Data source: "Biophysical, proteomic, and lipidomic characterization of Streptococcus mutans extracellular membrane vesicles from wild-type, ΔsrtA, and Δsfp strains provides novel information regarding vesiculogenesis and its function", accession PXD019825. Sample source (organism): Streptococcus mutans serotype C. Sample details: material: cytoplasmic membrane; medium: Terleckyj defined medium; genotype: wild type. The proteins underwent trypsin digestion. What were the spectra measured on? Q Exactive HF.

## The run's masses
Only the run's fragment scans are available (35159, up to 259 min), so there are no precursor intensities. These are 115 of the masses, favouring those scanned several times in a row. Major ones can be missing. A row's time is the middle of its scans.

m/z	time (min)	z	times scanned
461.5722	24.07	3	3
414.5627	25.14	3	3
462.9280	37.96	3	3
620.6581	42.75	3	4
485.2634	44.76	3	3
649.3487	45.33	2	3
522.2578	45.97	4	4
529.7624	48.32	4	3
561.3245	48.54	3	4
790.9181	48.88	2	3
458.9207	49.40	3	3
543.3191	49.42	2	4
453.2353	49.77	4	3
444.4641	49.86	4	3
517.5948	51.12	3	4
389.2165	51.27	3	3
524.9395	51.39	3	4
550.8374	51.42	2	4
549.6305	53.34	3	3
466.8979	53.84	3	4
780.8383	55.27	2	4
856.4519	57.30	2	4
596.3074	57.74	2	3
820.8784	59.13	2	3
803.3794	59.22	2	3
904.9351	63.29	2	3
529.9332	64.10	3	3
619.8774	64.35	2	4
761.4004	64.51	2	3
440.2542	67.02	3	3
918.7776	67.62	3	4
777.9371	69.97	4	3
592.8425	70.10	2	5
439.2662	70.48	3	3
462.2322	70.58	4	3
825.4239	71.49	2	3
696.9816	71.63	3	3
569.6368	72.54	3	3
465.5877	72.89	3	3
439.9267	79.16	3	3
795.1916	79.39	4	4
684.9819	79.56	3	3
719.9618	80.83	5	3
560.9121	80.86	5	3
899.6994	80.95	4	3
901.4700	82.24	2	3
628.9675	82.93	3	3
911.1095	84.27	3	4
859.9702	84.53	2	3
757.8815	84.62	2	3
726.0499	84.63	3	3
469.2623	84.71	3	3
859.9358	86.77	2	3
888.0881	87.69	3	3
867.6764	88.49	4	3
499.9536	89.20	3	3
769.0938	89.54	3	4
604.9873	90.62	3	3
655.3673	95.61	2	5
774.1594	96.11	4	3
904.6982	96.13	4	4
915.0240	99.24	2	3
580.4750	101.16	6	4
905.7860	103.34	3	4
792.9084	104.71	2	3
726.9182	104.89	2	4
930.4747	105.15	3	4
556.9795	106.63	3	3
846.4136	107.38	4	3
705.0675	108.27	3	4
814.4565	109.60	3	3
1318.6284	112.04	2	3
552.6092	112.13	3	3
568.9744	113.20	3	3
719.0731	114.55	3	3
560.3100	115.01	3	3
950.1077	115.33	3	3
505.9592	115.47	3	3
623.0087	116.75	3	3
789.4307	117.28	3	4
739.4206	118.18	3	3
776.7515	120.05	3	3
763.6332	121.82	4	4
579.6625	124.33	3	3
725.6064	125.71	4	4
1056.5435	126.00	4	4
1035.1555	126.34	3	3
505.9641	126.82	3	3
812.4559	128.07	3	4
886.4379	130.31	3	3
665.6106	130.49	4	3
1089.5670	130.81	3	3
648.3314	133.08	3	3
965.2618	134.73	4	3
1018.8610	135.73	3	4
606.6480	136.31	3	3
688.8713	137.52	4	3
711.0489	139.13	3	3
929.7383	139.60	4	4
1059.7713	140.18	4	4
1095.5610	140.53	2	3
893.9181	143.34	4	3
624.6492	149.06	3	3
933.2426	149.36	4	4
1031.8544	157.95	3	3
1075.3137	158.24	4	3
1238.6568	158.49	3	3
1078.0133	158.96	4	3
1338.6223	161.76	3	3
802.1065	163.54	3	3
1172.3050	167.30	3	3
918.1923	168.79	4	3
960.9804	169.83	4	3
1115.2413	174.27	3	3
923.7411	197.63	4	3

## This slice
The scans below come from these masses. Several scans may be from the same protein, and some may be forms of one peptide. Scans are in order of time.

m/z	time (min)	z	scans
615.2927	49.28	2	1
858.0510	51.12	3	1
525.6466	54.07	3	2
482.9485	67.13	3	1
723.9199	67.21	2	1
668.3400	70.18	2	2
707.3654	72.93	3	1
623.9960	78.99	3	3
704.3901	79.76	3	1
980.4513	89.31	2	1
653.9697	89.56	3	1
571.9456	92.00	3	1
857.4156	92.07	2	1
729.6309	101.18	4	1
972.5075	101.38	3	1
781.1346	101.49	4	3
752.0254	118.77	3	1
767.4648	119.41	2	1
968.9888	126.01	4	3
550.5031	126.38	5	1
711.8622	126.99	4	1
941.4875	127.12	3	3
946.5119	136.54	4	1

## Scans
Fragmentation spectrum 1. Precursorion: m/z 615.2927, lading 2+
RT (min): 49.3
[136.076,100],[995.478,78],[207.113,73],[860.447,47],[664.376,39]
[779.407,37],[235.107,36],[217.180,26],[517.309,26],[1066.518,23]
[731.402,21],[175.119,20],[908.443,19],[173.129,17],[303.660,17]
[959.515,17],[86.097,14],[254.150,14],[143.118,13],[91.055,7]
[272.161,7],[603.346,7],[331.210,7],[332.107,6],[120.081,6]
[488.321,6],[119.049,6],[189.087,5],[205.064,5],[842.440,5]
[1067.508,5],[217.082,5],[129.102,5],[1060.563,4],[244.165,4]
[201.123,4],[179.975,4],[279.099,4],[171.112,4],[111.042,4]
Assignments:
  120.081 imm(F)
  136.076 imm(Y)
  175.119 y1
  189.087 int SE-CO
  207.113 a2
  217.082 int SE
  235.107 b2
  331.210 y3
  332.107 int SED
  517.309 y5
  664.376 y6
  779.407 y7
  908.443 y8
  995.478 y9
  1066.518 y10
Matches:
1. YASEDFSVGVR (secure)
Likely co-fragmented peptide: GLTVEQDTVLR/2 at m/z 615.84, with b2 171.112, b3 272.161, y4 488.321, y5 603.346, y6 731.402, y7 860.447, y8 959.515, y9 1060.563

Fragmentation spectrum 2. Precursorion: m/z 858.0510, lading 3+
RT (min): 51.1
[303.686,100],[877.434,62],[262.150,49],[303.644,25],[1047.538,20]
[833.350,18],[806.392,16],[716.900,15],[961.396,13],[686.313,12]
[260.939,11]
Assignments:
  262.150 y2
  686.313 b6
  806.392 y7
  833.350 b7
  877.434 y8
  961.396 b8
  1047.538 y10
Matches:
1. GREDDLM[+15.9949]QSSESSSGIANTITDSR (probable)

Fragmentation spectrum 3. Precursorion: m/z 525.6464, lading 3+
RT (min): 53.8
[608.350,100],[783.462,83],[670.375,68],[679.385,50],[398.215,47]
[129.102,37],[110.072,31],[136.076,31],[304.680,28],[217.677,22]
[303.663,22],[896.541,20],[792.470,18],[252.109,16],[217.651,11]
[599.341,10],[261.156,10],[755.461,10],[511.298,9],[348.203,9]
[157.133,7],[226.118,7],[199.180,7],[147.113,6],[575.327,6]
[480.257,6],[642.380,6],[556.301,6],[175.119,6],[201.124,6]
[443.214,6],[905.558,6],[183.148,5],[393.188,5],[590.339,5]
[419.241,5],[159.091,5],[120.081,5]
Assignments:
  110.072 imm(H)
  129.102 y1-H2O
  147.113 y1
  252.109 int HN
  261.156 y2
  304.680 y5++
  348.203 int PLH
  398.215 y3
  419.241 int APLH
  443.214 int EELA
  511.298 y4
  599.341 b5
  608.350 y5
  642.380 a6
  670.375 b6
  679.385 y6
  783.462 b7
  792.470 y7
  896.541 b8
  905.558 y8
Matches:
1. KVEELALLAPLHNK (secure)

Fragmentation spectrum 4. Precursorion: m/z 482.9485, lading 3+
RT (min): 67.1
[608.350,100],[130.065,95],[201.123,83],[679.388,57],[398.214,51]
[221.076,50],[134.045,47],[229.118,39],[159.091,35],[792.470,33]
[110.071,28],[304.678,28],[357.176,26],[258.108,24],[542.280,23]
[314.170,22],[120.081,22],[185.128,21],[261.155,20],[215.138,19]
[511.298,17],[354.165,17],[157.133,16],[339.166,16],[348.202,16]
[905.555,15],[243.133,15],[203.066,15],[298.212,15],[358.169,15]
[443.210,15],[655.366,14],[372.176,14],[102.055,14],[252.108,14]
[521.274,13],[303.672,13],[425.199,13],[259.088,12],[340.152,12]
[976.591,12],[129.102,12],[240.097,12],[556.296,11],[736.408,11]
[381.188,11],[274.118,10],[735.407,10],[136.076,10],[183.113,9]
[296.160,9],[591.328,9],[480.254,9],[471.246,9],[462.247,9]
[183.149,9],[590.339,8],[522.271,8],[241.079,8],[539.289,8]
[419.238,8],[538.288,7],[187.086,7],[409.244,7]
Relative to scan 3, the neutral mass is about 128.09 Da lighter. Recurring here: scan 3's y2, y3, y4, y5, y5++, y6, y7 and y8. Moved by the same mass: scan 3's b5 to 471.246 (b4 here), b6 to 542.280 (b5 here), b7 to 655.366 (b6 here).
Assignments:
  102.055 imm(E)
  110.071 imm(H)
  129.102 y1-H2O
  157.133 int LA-CO
  185.128 int LA
  201.123 a2
  215.138 int EL-CO
  229.118 b2
  243.133 int EL
  252.108 int HN
  261.155 y2
  296.160 int ELA-H2O
  298.212 int LAL
  304.678 y5++
  314.170 int ELA
  340.152 b3-H2O
  348.202 int PLH
  354.165 int EEL-H2O
  372.176 int EEL
  381.188 y3-NH3
  398.214 y3
  419.238 int APLH
  443.210 int EELA
  462.247 int PLHN
  471.246 b4
  511.298 y4
  542.280 b5
  591.328 y5-NH3
  608.350 y5
  655.366 b6
  679.388 y6
  792.470 y7
  905.555 y8
  976.591 y9
Matches:
1. VEELALLAPLHNK (secure)

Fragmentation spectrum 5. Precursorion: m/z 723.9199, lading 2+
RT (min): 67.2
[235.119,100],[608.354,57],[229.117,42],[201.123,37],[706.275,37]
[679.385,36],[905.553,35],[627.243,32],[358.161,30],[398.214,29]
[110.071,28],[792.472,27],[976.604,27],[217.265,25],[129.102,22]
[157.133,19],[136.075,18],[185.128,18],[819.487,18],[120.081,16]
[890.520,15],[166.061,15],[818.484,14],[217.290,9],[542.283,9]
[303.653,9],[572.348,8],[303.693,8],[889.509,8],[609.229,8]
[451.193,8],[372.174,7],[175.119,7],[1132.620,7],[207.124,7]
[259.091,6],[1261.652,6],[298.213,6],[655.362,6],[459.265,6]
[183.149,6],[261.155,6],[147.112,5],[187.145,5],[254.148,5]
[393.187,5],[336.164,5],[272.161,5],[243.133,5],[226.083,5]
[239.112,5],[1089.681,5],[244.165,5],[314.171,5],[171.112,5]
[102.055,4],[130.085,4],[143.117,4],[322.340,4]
Same neutral mass as scan 4, in a different charge state and at about the same time. The peaks in common include that scan's b6, y2, y3, y5, y6, y7, y8 and y9.
Assignments:
  102.055 imm(E)
  110.071 imm(H)
  129.102 y1-H2O
  130.085 y1-NH3
  147.112 y1
  157.133 int LA-CO
  185.128 int LA
  201.123 a2
  229.117 b2
  243.133 int EL
  259.091 int EE
  261.155 y2
  298.213 int LAL
  314.171 int ELA
  358.161 b3
  372.174 int EEL
  398.214 y3
  542.283 b5
  608.354 y5
  655.362 b6
  679.385 y6
  792.472 y7
  905.553 y8
  976.604 y9
  1089.681 y10
Matches:
1. VEELALLAPLHNK (secure)

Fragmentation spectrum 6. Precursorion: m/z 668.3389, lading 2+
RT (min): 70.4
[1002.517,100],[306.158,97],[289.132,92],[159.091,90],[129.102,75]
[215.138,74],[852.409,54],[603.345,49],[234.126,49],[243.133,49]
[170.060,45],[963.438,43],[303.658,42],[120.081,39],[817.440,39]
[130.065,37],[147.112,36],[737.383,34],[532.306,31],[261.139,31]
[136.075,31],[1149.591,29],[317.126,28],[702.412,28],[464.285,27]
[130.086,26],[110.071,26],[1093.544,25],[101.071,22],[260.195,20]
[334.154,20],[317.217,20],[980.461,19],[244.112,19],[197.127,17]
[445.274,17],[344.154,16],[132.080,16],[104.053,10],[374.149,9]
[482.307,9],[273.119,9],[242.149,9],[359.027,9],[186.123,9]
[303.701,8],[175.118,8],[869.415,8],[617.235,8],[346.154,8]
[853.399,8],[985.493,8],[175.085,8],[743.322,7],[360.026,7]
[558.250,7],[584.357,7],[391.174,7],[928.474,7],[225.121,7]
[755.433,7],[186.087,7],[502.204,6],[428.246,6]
Assignments:
  101.071 imm(Q)
  120.081 imm(F)
  129.102 y1-H2O
  130.086 y1-NH3
  147.112 y1
  159.091 imm(W)
  260.195 y2
  273.119 int ASN
  306.158 a2
  334.154 b2
  344.154 int ASNA
  391.174 b3
  428.246 y4-NH3
  445.274 y4
  502.204 b4-NH3
  532.306 y5
  603.345 y6
  617.235 b5-NH3
  702.412 y7
  817.440 y8
  928.474 y9-NH3
  985.493 y10-NH3
  1002.517 y10
  1149.591 y11
Matches:
1. WFGQDVASNAIK (secure)

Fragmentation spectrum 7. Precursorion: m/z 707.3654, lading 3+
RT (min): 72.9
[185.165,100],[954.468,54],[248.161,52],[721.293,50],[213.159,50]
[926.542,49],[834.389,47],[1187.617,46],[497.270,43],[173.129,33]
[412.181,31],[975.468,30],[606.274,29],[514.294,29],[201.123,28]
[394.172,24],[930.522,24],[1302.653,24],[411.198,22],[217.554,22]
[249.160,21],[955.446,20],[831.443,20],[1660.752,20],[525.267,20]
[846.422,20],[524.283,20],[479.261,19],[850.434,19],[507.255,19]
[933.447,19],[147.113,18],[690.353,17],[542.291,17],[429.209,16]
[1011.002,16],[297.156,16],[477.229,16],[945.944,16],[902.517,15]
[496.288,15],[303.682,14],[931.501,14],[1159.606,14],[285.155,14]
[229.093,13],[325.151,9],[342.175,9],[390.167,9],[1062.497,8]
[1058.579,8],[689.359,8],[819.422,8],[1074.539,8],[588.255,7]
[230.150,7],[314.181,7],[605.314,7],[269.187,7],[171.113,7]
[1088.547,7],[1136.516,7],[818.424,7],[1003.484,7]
Assignments:
  147.113 y1
  185.165 a2
  213.159 b2
  230.150 y2-H2O
  248.161 y2
  477.229 y4
  588.255 y5-H2O
  606.274 y5
  721.293 y6
  831.443 b7
  834.389 y7
  930.522 b8
  933.447 y8
  945.944 y16-NH3++
  954.468 y16++
  1011.002 y17++
  1058.579 b9
  1062.497 y9
  1187.617 b10
Matches:
1. VLAYRPMVQEVLDENDTK (probable)

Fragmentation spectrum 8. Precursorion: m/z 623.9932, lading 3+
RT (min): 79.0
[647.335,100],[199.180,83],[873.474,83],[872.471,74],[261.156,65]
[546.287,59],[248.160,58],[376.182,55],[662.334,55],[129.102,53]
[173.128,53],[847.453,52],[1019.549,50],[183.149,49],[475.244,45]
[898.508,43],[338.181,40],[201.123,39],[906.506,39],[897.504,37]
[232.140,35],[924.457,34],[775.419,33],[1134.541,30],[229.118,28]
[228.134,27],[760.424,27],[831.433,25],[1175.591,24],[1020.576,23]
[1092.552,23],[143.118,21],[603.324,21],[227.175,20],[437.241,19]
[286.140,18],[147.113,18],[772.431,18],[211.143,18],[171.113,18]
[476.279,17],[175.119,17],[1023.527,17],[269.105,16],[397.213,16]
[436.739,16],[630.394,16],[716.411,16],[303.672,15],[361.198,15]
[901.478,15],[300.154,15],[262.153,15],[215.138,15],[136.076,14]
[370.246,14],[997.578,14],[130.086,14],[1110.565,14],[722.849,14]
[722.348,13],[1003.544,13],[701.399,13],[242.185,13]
Assignments:
  129.102 y1-H2O
  130.086 y1-NH3
  147.113 y1
  199.180 a2
  227.175 b2
  261.156 y3
  286.140 int AVD
  338.181 int TVH
  376.182 y4
  475.244 y5
  546.287 y6
  603.324 b12-H2O++
  647.335 y7
  722.348 y15++
  722.849 y15++ isotope
  760.424 y8
  847.453 y9
  924.457 b9
  1003.544 y11
  1023.527 b10
  1092.552 b11-H2O
  1110.565 b11
  1175.591 y13
Matches:
1. LITVHMGN[+0.9840]GVSLTAVDGGK (probable)

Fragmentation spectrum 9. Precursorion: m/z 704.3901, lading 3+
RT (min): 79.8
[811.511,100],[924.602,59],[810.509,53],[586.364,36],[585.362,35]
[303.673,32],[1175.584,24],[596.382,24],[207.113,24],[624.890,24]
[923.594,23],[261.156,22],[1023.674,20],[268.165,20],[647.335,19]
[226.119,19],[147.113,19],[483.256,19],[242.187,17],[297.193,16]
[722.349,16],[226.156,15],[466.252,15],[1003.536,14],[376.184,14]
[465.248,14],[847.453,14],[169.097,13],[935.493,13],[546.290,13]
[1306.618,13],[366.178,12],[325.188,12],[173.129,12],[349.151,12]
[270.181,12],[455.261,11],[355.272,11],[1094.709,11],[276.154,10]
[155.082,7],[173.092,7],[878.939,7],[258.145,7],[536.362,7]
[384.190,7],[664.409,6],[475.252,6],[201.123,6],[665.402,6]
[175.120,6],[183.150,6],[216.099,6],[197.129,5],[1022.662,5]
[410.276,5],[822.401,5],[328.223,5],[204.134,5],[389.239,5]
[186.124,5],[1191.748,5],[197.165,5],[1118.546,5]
Compared with scan 8, this peptide measures about 241.19 Da heavier. Recurring here: that scan's y4, y5, y6, y7, y9, y11, y13 and y15++.
Assignments:
  147.113 y1
  186.124 y2-H2O
  204.134 y2
  242.187 b2
  261.156 y3
  328.223 int LIT
  355.272 b3
  376.184 y4
  465.248 y10-NH3++
  475.252 y5
  546.290 y6
  647.335 y7
  722.349 y15++
  822.401 y17++
  847.453 y9
  878.939 y18++
  935.493 y19++
  1003.536 y11
  1175.584 y13
  1306.618 y14
Matches:
1. LKLITVHMGN[+0.9840]GVSLTAVDGGK (probable)

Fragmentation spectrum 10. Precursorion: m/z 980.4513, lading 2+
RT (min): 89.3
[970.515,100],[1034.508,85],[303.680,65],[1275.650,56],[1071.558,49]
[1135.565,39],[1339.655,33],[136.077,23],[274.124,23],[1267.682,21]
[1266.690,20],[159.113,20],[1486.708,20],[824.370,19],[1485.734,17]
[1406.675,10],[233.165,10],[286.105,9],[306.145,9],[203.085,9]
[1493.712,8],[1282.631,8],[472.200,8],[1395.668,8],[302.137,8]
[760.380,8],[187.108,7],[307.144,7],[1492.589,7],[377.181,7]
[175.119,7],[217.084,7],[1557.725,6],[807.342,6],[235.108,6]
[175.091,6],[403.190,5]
Assignments:
  159.113 a2
  175.119 y1
  187.108 b2
  302.137 b3
  306.145 int GFT
  403.190 b4
  472.200 b5-H2O
  760.380 y8-CH4SO
  807.342 b8-H2O
  824.370 y8
  970.515 y10-CH4SO
  1034.508 y10
  1071.558 y11-CH4SO
  1135.565 y11
  1275.650 y13-CH4SO
  1282.631 y12
  1339.655 y13
  1557.725 y15
Matches:
1. SVDTSMGFTPLGGVM[+15.9949]MGTR (uncertain)
2. SVDTSMGFTPLGGVMM[+15.9949]GTR (uncertain)

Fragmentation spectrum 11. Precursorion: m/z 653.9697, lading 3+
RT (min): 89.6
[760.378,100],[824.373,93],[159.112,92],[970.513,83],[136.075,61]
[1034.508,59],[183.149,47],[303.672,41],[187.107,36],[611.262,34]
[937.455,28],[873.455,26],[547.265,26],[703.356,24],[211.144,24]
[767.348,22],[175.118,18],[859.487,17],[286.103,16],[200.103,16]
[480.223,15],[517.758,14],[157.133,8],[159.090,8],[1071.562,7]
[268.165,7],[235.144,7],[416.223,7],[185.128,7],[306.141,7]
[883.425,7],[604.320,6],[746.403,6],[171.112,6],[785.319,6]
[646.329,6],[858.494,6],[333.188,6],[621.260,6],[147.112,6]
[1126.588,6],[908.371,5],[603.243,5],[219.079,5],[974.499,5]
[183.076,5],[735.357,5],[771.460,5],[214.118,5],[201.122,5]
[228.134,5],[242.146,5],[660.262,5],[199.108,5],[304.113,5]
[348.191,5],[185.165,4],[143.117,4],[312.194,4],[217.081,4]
Assignments:
  143.117 int LG-CO
  159.112 a2
  171.112 int LG
  175.118 y1
  183.149 int PL-CO
  187.107 b2
  199.108 int TP
  211.144 int PL
  214.118 int GGV
  217.081 int DT
  219.079 int SM
  228.134 int LGG
  268.165 int PLG
  286.103 int DTS-H2O
  304.113 int DTS
  312.194 int TPL
  333.188 y3
  416.223 y4-CH4SO
  480.223 y4
  517.758 y10++
  547.265 y5-CH4SO
  603.243 b6-H2O
  611.262 y5
  621.260 b6
  646.329 y6-CH4SO
  660.262 b7-H2O
  703.356 y7-CH4SO
  760.378 y8-CH4SO
  767.348 y7
  824.373 y8
  873.455 y9-CH4SO
  908.371 b9-H2O
  937.455 y9
  970.513 y10-CH4SO
  1034.508 y10
  1071.562 y11-CH4SO
Matches:
1. SVDTSMGFTPLGGVMM[+15.9949]GTR (probable)

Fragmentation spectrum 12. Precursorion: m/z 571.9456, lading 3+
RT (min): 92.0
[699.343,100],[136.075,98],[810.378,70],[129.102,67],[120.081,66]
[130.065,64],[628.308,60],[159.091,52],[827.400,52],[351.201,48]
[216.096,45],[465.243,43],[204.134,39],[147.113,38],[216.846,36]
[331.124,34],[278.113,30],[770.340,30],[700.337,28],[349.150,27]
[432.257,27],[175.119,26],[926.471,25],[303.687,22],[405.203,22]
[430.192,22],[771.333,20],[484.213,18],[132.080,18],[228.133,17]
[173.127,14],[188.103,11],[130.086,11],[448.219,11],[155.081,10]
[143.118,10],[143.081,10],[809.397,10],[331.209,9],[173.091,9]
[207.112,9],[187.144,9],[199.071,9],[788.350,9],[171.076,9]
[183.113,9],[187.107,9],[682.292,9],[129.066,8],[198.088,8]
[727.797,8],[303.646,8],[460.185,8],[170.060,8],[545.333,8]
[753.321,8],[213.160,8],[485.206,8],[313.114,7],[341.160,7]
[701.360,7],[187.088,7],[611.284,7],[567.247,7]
Assignments:
  120.081 imm(F)
  129.102 y1-H2O
  130.086 y1-NH3
  136.075 imm(Y)
  147.113 y1
  155.081 int TA-H2O
  159.091 imm(W)
  173.091 int TA
  187.107 y2-NH3
  188.103 a2
  198.088 b2-H2O
  199.071 b2-NH3
  204.134 y2
  216.096 b2
  228.133 int VQ
  278.113 int YN
  313.114 b3-H2O
  331.124 b3
  349.150 int AYN
  351.201 y3
  430.192 b4
  448.219 y4-NH3
  465.243 y4
  611.284 y5-NH3
  628.308 y5
  699.343 y6
  770.340 b7-H2O
  771.333 b7-NH3
  788.350 b7
  810.378 y7-NH3
  827.400 y7
  926.471 y8
Matches:
1. NTDVWTAVQAYNFGK (secure)

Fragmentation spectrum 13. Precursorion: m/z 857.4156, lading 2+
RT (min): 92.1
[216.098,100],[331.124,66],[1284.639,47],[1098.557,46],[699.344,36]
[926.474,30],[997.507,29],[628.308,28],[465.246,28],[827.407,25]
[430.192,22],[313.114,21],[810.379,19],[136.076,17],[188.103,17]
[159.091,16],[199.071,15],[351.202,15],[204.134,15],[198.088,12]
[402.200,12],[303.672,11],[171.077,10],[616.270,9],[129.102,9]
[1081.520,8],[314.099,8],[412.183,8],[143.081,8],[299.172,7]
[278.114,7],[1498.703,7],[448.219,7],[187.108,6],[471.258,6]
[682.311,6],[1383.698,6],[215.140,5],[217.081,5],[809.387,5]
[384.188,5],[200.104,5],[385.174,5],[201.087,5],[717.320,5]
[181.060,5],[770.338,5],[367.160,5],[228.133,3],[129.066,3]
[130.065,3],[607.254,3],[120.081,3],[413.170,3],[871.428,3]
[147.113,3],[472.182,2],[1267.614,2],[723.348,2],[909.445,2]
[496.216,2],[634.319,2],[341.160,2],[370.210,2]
Same neutral mass as scan 12, at another charge and at about the same time. Recurring here: scan 12's y1, y2, y3, y4, y5, y6, y7 and y8.
Assignments:
  120.081 imm(F)
  129.102 y1-H2O
  136.076 imm(Y)
  147.113 y1
  159.091 imm(W)
  187.108 y2-NH3
  188.103 a2
  198.088 b2-H2O
  199.071 b2-NH3
  200.104 int QA
  204.134 y2
  216.098 b2
  217.081 int TD
  228.133 int VQ
  278.114 int YN
  299.172 int AVQ
  313.114 b3-H2O
  314.099 b3-NH3
  331.124 b3
  351.202 y3
  370.210 int AVQA
  402.200 a4
  412.183 b4-H2O
  413.170 b4-NH3
  430.192 b4
  448.219 y4-NH3
  465.246 y4
  496.216 int AYNF
  616.270 b5
  628.308 y5
  682.311 y6-NH3
  699.344 y6
  717.320 b6
  770.338 b7-H2O
  810.379 y7-NH3
  827.407 y7
  909.445 y8-NH3
  926.474 y8
  997.507 y9
  1081.520 y10-NH3
  1098.557 y10
  1267.614 y11-NH3
  1284.639 y11
  1383.698 y12
Matches:
1. NTDVWTAVQAYNFGK (secure)

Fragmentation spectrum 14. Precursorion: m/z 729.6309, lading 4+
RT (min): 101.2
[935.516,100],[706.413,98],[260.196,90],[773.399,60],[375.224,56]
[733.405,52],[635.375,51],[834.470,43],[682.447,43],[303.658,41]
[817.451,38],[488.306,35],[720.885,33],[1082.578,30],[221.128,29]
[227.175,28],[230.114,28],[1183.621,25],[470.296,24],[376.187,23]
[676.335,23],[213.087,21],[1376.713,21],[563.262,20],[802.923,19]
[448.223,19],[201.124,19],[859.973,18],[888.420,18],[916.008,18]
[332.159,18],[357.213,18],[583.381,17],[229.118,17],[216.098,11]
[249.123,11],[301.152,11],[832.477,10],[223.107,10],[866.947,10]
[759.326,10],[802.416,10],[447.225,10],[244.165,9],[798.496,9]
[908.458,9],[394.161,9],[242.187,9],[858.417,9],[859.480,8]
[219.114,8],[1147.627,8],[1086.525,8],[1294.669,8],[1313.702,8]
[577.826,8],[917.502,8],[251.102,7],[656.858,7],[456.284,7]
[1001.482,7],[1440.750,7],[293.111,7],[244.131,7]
Assignments:
  201.124 int DI-CO
  216.098 int SQ
  219.114 int AF
  221.128 int TF-CO
  227.175 b2
  229.118 int DI
  230.114 int TQ
  242.187 y2-H2O
  249.123 int TF
  260.196 y2
  293.111 int YE
  301.152 int TQA
  357.213 y3-H2O
  375.224 y3
  376.187 int FID
  394.161 int YET
  447.225 int AFID
  456.284 int KDIV
  470.296 b4
  488.306 y4
  577.826 b10++
  583.381 b5
  635.375 y5
  656.858 b12++
  682.447 b6
  706.413 y6
  720.885 b13++
  802.416 b14++
  817.451 y7-NH3
  834.470 y7
  858.417 b15-NH3++
  866.947 b15++
  908.458 b16-H2O++
  917.502 y8-H2O
  935.516 y8
  1082.578 y9
  1183.621 y10
  1294.669 y11-H2O
  1440.750 b13
Matches:
1. ILKDIVKDNDASQYETFTQAFIDLK (secure)

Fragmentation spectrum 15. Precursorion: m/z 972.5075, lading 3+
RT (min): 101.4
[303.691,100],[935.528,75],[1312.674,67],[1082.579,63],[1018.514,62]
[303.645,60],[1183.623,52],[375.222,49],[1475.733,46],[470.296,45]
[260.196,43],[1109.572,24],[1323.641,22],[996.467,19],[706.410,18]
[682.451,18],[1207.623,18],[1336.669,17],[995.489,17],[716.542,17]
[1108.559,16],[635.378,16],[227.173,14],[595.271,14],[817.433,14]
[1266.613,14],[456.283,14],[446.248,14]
Same neutral mass as scan 14, at another charge and at about the same time. Recurring here: scan 14's b6, y2, y3, y5, y6, y8, y9 and y10.
Assignments:
  227.173 b2
  260.196 y2
  375.222 y3
  456.283 int KDIV
  470.296 b4
  635.378 y5
  682.451 b6
  706.410 y6
  817.433 y7-NH3
  935.528 y8
  1082.579 y9
  1183.623 y10
  1312.674 y11
  1336.669 y23-NH3++
  1475.733 y12
Matches:
1. ILKDIVKDNDASQYETFTQAFIDLK (secure)

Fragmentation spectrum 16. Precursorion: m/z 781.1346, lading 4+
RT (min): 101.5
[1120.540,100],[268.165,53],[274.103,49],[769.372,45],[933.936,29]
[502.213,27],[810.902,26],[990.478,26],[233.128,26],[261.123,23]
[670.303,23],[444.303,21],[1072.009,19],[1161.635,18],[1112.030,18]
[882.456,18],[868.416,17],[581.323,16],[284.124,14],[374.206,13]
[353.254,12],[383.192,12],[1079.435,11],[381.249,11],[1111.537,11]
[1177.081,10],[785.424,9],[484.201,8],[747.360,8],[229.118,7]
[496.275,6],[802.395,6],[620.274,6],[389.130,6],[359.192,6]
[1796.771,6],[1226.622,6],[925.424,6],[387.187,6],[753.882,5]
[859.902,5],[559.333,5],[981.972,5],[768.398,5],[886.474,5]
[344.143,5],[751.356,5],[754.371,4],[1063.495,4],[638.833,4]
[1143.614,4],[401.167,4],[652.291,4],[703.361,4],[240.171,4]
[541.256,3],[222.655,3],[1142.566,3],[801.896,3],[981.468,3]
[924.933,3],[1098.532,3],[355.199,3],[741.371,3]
Assignments:
  222.655 y3++
  229.118 int DL
  233.128 int PY-CO
  261.123 int PY
  268.165 int PAV
  274.103 b3
  284.124 int DPA
  344.143 int DLD
  359.192 a4
  374.206 int IPY
  381.249 int PAVI
  383.192 int DPAV
  387.187 b4
  401.167 int GDLD
  444.303 y3
  484.201 b5-H2O
  502.213 b5
  559.333 y4
  581.323 y9++
  620.274 int PYLMD
  638.833 y10++
  652.291 b7-H2O
  670.303 b7
  703.361 y11++
  747.360 y18+++
  751.356 b8-H2O
  753.882 y12++
  768.398 y6-NH3
  769.372 b8
  785.424 y6
  801.896 y13-H2O++
  802.395 y13-NH3++
  810.902 y13++
  859.902 y14-NH3++
  868.416 y14++
  882.456 b9
  886.474 y7
  924.933 y15-H2O++
  925.424 y15-NH3++
  933.936 y15++
  981.468 y16-H2O++
  981.972 y16-NH3++
  990.478 y16++
  1063.495 y17-NH3++
  1072.009 y17++
  1111.537 y18-H2O++
  1112.030 y18-NH3++
  1120.540 y18++
  1142.566 b11
  1161.635 y9
  1177.081 y19++
  1226.622 y20++
Matches:
1. TGDLDPAVIPYLMDNTEDFKTPEDIRR (secure)

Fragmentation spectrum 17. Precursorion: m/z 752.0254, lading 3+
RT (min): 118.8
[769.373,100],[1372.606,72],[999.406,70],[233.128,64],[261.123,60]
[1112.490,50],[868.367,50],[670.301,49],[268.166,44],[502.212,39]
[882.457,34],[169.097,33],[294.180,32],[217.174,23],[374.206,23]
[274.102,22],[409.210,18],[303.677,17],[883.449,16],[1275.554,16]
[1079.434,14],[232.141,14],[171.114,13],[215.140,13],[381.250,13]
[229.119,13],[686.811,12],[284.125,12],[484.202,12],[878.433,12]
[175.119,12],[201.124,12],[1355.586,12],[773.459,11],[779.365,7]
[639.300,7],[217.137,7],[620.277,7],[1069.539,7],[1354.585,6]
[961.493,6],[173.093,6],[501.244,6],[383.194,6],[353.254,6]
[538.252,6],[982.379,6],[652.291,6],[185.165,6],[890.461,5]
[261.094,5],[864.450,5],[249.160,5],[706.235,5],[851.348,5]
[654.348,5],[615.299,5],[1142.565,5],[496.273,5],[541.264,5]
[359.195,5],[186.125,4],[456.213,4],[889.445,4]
Against scan 16, the neutral mass is about 867.45 Da lighter. Recurring here: that scan's b3, b5, b7, b8, b9 and b11. Moved by the same mass, divided by the ion's charge: scan 16's y9 to 294.180 (y2 here), y18++ to 686.811 (y11++ here).
Assignments:
  169.097 int PA
  171.114 int AV
  201.124 int DL-CO
  229.119 int DL
  233.128 int PY-CO
  261.123 int PY
  268.166 int PAV
  274.102 b3
  284.125 int DPA
  294.180 y2
  374.206 int IPY
  381.250 int PAVI
  383.194 int DPAV
  409.210 y3
  484.202 b5-H2O
  502.212 b5
  538.252 y4
  620.277 int PYLMD
  639.300 y5
  652.291 b7-H2O
  670.301 b7
  686.811 y11++
  769.373 b8
  851.348 y7-NH3
  864.450 b9-H2O
  868.367 y7
  882.457 b9
  961.493 b10-H2O
  982.379 y8-NH3
  999.406 y8
  1112.490 y9
  1142.565 b11
  1275.554 y10
  1354.585 y11-H2O
  1355.586 y11-NH3
  1372.606 y11
Matches:
1. TGDLDPAVIPYLMDNTEDFK (secure)

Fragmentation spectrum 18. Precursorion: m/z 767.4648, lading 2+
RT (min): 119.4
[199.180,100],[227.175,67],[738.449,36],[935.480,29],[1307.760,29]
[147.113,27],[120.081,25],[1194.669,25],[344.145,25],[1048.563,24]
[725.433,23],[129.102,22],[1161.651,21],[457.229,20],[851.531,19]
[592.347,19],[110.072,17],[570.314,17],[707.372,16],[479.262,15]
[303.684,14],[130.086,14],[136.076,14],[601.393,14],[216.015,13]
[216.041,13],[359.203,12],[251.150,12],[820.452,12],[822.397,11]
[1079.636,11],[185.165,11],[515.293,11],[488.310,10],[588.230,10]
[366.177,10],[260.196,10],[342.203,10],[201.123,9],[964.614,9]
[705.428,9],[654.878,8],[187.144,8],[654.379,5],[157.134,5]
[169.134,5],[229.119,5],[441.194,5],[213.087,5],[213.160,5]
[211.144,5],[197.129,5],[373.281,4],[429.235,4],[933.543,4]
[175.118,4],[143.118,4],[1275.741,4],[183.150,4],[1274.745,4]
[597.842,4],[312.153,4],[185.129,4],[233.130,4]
Assignments:
  110.072 imm(H)
  129.102 y1-H2O
  130.086 y1-NH3
  147.113 y1
  199.180 a2
  201.123 int LD-CO
  227.175 b2
  229.119 int LD
  251.150 int IH
  260.196 y2
  342.203 int LLD
  344.145 int LDD
  366.177 int HLD
  373.281 y3
  457.229 int LLDD
  479.262 int DLIH
  488.310 y4
  570.314 b5
  597.842 y10++
  601.393 y5
  654.379 y11++
  654.878 y11++ isotope
  738.449 y6
  851.531 y7
  933.543 b8
  964.614 y8
  1079.636 y9
  1161.651 b10
  1194.669 y10
  1274.745 b11
  1275.741 b11 isotope
  1307.760 y11
Matches:
1. ILLDDLIHLDIIK (secure)

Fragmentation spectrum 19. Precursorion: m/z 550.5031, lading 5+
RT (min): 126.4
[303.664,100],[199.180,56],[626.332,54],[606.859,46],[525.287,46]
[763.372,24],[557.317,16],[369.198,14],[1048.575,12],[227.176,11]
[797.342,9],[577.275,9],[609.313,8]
Assignments:
  199.180 a2
  227.176 b2
  369.198 y3
  525.287 y5
  609.313 y6-NH3
  626.332 y6
Matches:
1. ILLDDLIHLDIIKSYDEITGVGHR (uncertain)

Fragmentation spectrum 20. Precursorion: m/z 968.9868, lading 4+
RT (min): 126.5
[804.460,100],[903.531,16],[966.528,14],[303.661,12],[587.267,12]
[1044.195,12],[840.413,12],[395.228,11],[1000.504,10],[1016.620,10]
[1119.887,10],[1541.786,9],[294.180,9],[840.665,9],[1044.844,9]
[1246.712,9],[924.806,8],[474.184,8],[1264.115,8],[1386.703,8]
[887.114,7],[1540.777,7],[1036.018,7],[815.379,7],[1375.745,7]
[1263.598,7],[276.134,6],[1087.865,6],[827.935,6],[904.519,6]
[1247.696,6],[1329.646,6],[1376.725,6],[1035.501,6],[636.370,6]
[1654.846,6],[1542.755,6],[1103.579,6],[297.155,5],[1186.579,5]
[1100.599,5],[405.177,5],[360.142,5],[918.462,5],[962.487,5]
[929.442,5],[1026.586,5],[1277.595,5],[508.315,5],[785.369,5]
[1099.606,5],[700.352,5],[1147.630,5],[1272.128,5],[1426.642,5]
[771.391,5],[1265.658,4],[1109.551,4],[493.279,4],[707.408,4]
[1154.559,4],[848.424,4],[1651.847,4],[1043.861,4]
Assignments:
  827.935 y14++
  1186.579 b10-NH3
  1277.595 y22-NH3++
  1540.777 y13
  1541.786 y13 isotope
  1654.846 y14
Matches:
1. VLAYRPM[+15.9949]VQEVLDENDTKTNENLVLAM[+15.9949]IYTETK (uncertain)

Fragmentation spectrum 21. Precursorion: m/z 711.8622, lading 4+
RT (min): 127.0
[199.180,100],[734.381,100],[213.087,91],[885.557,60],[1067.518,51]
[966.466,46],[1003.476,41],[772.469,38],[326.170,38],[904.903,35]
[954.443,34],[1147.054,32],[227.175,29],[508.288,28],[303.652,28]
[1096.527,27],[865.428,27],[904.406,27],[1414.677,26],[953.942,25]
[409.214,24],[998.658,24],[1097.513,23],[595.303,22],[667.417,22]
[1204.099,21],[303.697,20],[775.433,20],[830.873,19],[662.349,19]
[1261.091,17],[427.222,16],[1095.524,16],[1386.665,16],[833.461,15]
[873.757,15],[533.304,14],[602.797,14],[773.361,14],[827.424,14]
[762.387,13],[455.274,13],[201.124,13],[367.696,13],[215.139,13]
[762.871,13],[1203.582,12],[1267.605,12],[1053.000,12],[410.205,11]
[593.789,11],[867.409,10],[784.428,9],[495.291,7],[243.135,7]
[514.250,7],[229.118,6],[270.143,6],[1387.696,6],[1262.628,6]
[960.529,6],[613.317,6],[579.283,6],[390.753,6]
Assignments:
  199.180 a2
  201.124 int DI-CO
  213.087 int PD
  215.139 int IT
  227.175 b2
  229.118 int DI
  326.170 int LPD
  367.696 y6++
  409.214 y3
  508.288 y4
  514.250 int PDITS
  593.789 y10-H2O++
  602.797 y10++
  613.317 int PDITSV
  734.381 y6
  830.873 y14++
  865.428 y7
  904.406 y15++
  904.903 y15++ isotope
  953.942 y16++
  954.443 y16++ isotope
  966.466 y8
  1003.476 y17++
  1053.000 y18++
  1067.518 y9
  1096.527 y19++
  1147.054 y20++
  1203.582 y21++
  1261.091 y22++
Matches:
1. ILPDITSVVVFDTAFHTTMPEVAYR + a sodium ion in place of a proton (+21.982 Da) (site open) (probable)

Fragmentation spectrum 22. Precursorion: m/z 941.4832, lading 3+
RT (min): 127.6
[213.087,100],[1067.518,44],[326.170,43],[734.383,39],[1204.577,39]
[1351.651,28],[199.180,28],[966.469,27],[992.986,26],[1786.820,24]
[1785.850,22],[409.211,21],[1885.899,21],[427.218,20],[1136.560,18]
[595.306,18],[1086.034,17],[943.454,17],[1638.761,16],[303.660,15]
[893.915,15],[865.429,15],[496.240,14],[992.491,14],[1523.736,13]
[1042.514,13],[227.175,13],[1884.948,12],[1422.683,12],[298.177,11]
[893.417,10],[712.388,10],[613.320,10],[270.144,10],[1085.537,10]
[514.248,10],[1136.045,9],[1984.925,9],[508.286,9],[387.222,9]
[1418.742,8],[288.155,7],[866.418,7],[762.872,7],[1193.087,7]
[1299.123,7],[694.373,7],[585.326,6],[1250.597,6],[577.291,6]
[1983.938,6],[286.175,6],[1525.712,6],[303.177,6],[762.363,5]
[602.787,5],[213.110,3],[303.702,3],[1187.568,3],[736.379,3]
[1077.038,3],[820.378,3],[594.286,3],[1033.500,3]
Relative to scan 21, the neutral mass is about 21.99 Da lighter. Recurring here: that scan's b2, y4, y6, y7, y8, y9 and y10++. Shifted by that mass, divided by the ion's charge: that scan's y15++ to 893.417, y17++ to 992.491, y19++ to 1085.537, y20++ to 1136.045.
Assignments:
  199.180 a2
  213.087 int PD
  227.175 b2
  270.144 int TSV-H2O
  286.175 int SVV
  288.155 int TSV
  326.170 int LPD
  387.222 int TSVV
  427.218 int PDIT
  508.286 y4
  514.248 int PDITS
  594.286 y10-NH3++
  602.787 y10++
  613.320 int PDITSV
  734.383 y6
  762.363 y13++
  762.872 y13++ isotope
  865.429 y7
  893.417 y15++
  893.915 y15++ isotope
  966.469 y8
  992.491 y17++
  992.986 y17++ isotope
  1033.500 y18-NH3++
  1067.518 y9
  1077.038 y19-NH3++
  1085.537 y19++
  1086.034 y19++ isotope
  1136.045 y20++
  1187.568 y10-NH3
  1204.577 y10
  1351.651 y11
  1422.683 y12
  1523.736 y13
  1638.761 y14
  1785.850 y15
  1983.938 y17
  1984.925 y17 isotope
Matches:
1. ILPDITSVVVFDTAFHTTMPEVAYR (secure)

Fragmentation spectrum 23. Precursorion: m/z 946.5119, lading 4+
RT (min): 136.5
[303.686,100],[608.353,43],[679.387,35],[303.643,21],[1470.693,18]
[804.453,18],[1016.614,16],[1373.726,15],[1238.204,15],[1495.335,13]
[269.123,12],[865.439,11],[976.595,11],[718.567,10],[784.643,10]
Against scan 5, this peptide measures about 2336.19 Da heavier. Recurring here: scan 5's y5, y6 and y9.
Assignments:
  608.353 y5
  679.387 y6
  976.595 y9
Matches:
1. VVAGGTYFNESALVDSEEVIKKVEELALLAPLHNK (uncertain)

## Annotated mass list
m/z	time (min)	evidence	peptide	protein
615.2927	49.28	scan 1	YASEDFSVGVR	ABC transporter, glutamine binding protein (Q8DTY4)
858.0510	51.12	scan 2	GREDDLM[+15.9949]QSSESSSGIANTITDSR	Lysozyme family protein (A0AAX1K456)
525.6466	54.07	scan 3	KVEELALLAPLHNK	ackA
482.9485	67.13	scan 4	VEELALLAPLHNK	ackA
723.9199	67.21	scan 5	VEELALLAPLHNK	ackA
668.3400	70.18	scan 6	WFGQDVASNAIK	ABC transporter, glutamine binding protein (Q8DTY4)
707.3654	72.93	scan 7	VLAYRPMVQEVLDENDTK	Lysozyme family protein (A0AAX1K456)
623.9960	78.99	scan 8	LITVHMGN[+0.9840]GVSLTAVDGGK	ackA
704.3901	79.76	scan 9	LKLITVHMGN[+0.9840]GVSLTAVDGGK	ackA
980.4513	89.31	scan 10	SVDTSMGFTPLGGVM[+15.9949]MGTR (site uncertain)	ackA
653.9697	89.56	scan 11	SVDTSMGFTPLGGVMM[+15.9949]GTR	ackA
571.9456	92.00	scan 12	NTDVWTAVQAYNFGK	Lysozyme family protein (A0AAX1K456)
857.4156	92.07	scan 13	NTDVWTAVQAYNFGK	Lysozyme family protein (A0AAX1K456)
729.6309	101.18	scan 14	ILKDIVKDNDASQYETFTQAFIDLK	ABC transporter, glutamine binding protein (Q8DTY4)
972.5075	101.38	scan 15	ILKDIVKDNDASQYETFTQAFIDLK	ABC transporter, glutamine binding protein (Q8DTY4)
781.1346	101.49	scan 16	TGDLDPAVIPYLMDNTEDFKTPEDIRR	ackA
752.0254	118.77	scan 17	TGDLDPAVIPYLMDNTEDFK	ackA
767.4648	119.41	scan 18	ILLDDLIHLDIIK	ackA
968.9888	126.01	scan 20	VLAYRPM[+15.9949]VQEVLDENDTKTNENLVLAM[+15.9949]IYTETK (uncertain)	Lysozyme family protein (A0AAX1K456), if the peptide is right
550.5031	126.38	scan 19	ILLDDLIHLDIIKSYDEITGVGHR (uncertain)	ackA, if the peptide is right
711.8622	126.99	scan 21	ILPDITSVVVFDTAFHTTMPEVAYR with a sodium ion in place of a proton (+21.982 Da); the site is not settled	ackA
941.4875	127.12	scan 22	ILPDITSVVVFDTAFHTTMPEVAYR	ackA
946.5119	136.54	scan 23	VVAGGTYFNESALVDSEEVIKKVEELALLAPLHNK (uncertain)	ackA, if the peptide is right

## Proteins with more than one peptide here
- Scans 1, 6, 14 and 15: 3 peptides of ABC transporter, glutamine binding protein (SMU_1177c, Q8DTY4). These scans cover residues 167-191, 225-235 and 265-276 of its 277 residues.
- Scans 2, 7, 12 and 13: 3 peptides of Lysozyme family protein (IGS65_002845, A0AAX1K456). These scans cover residues 31-48, 64-87 and 108-122 of its 204 residues. Scan 20 may belong here too.
- Scans 3, 4, 5, 8, 9, 10, 11, 16, 17, 18, 21 and 22: 9 peptides of Acetate kinase (ackA, Q8DS57). These scans cover residues 66-78, 111-124, 136-160 and 201-267 of its 399 residues. Scans 19 and 23 may belong here too.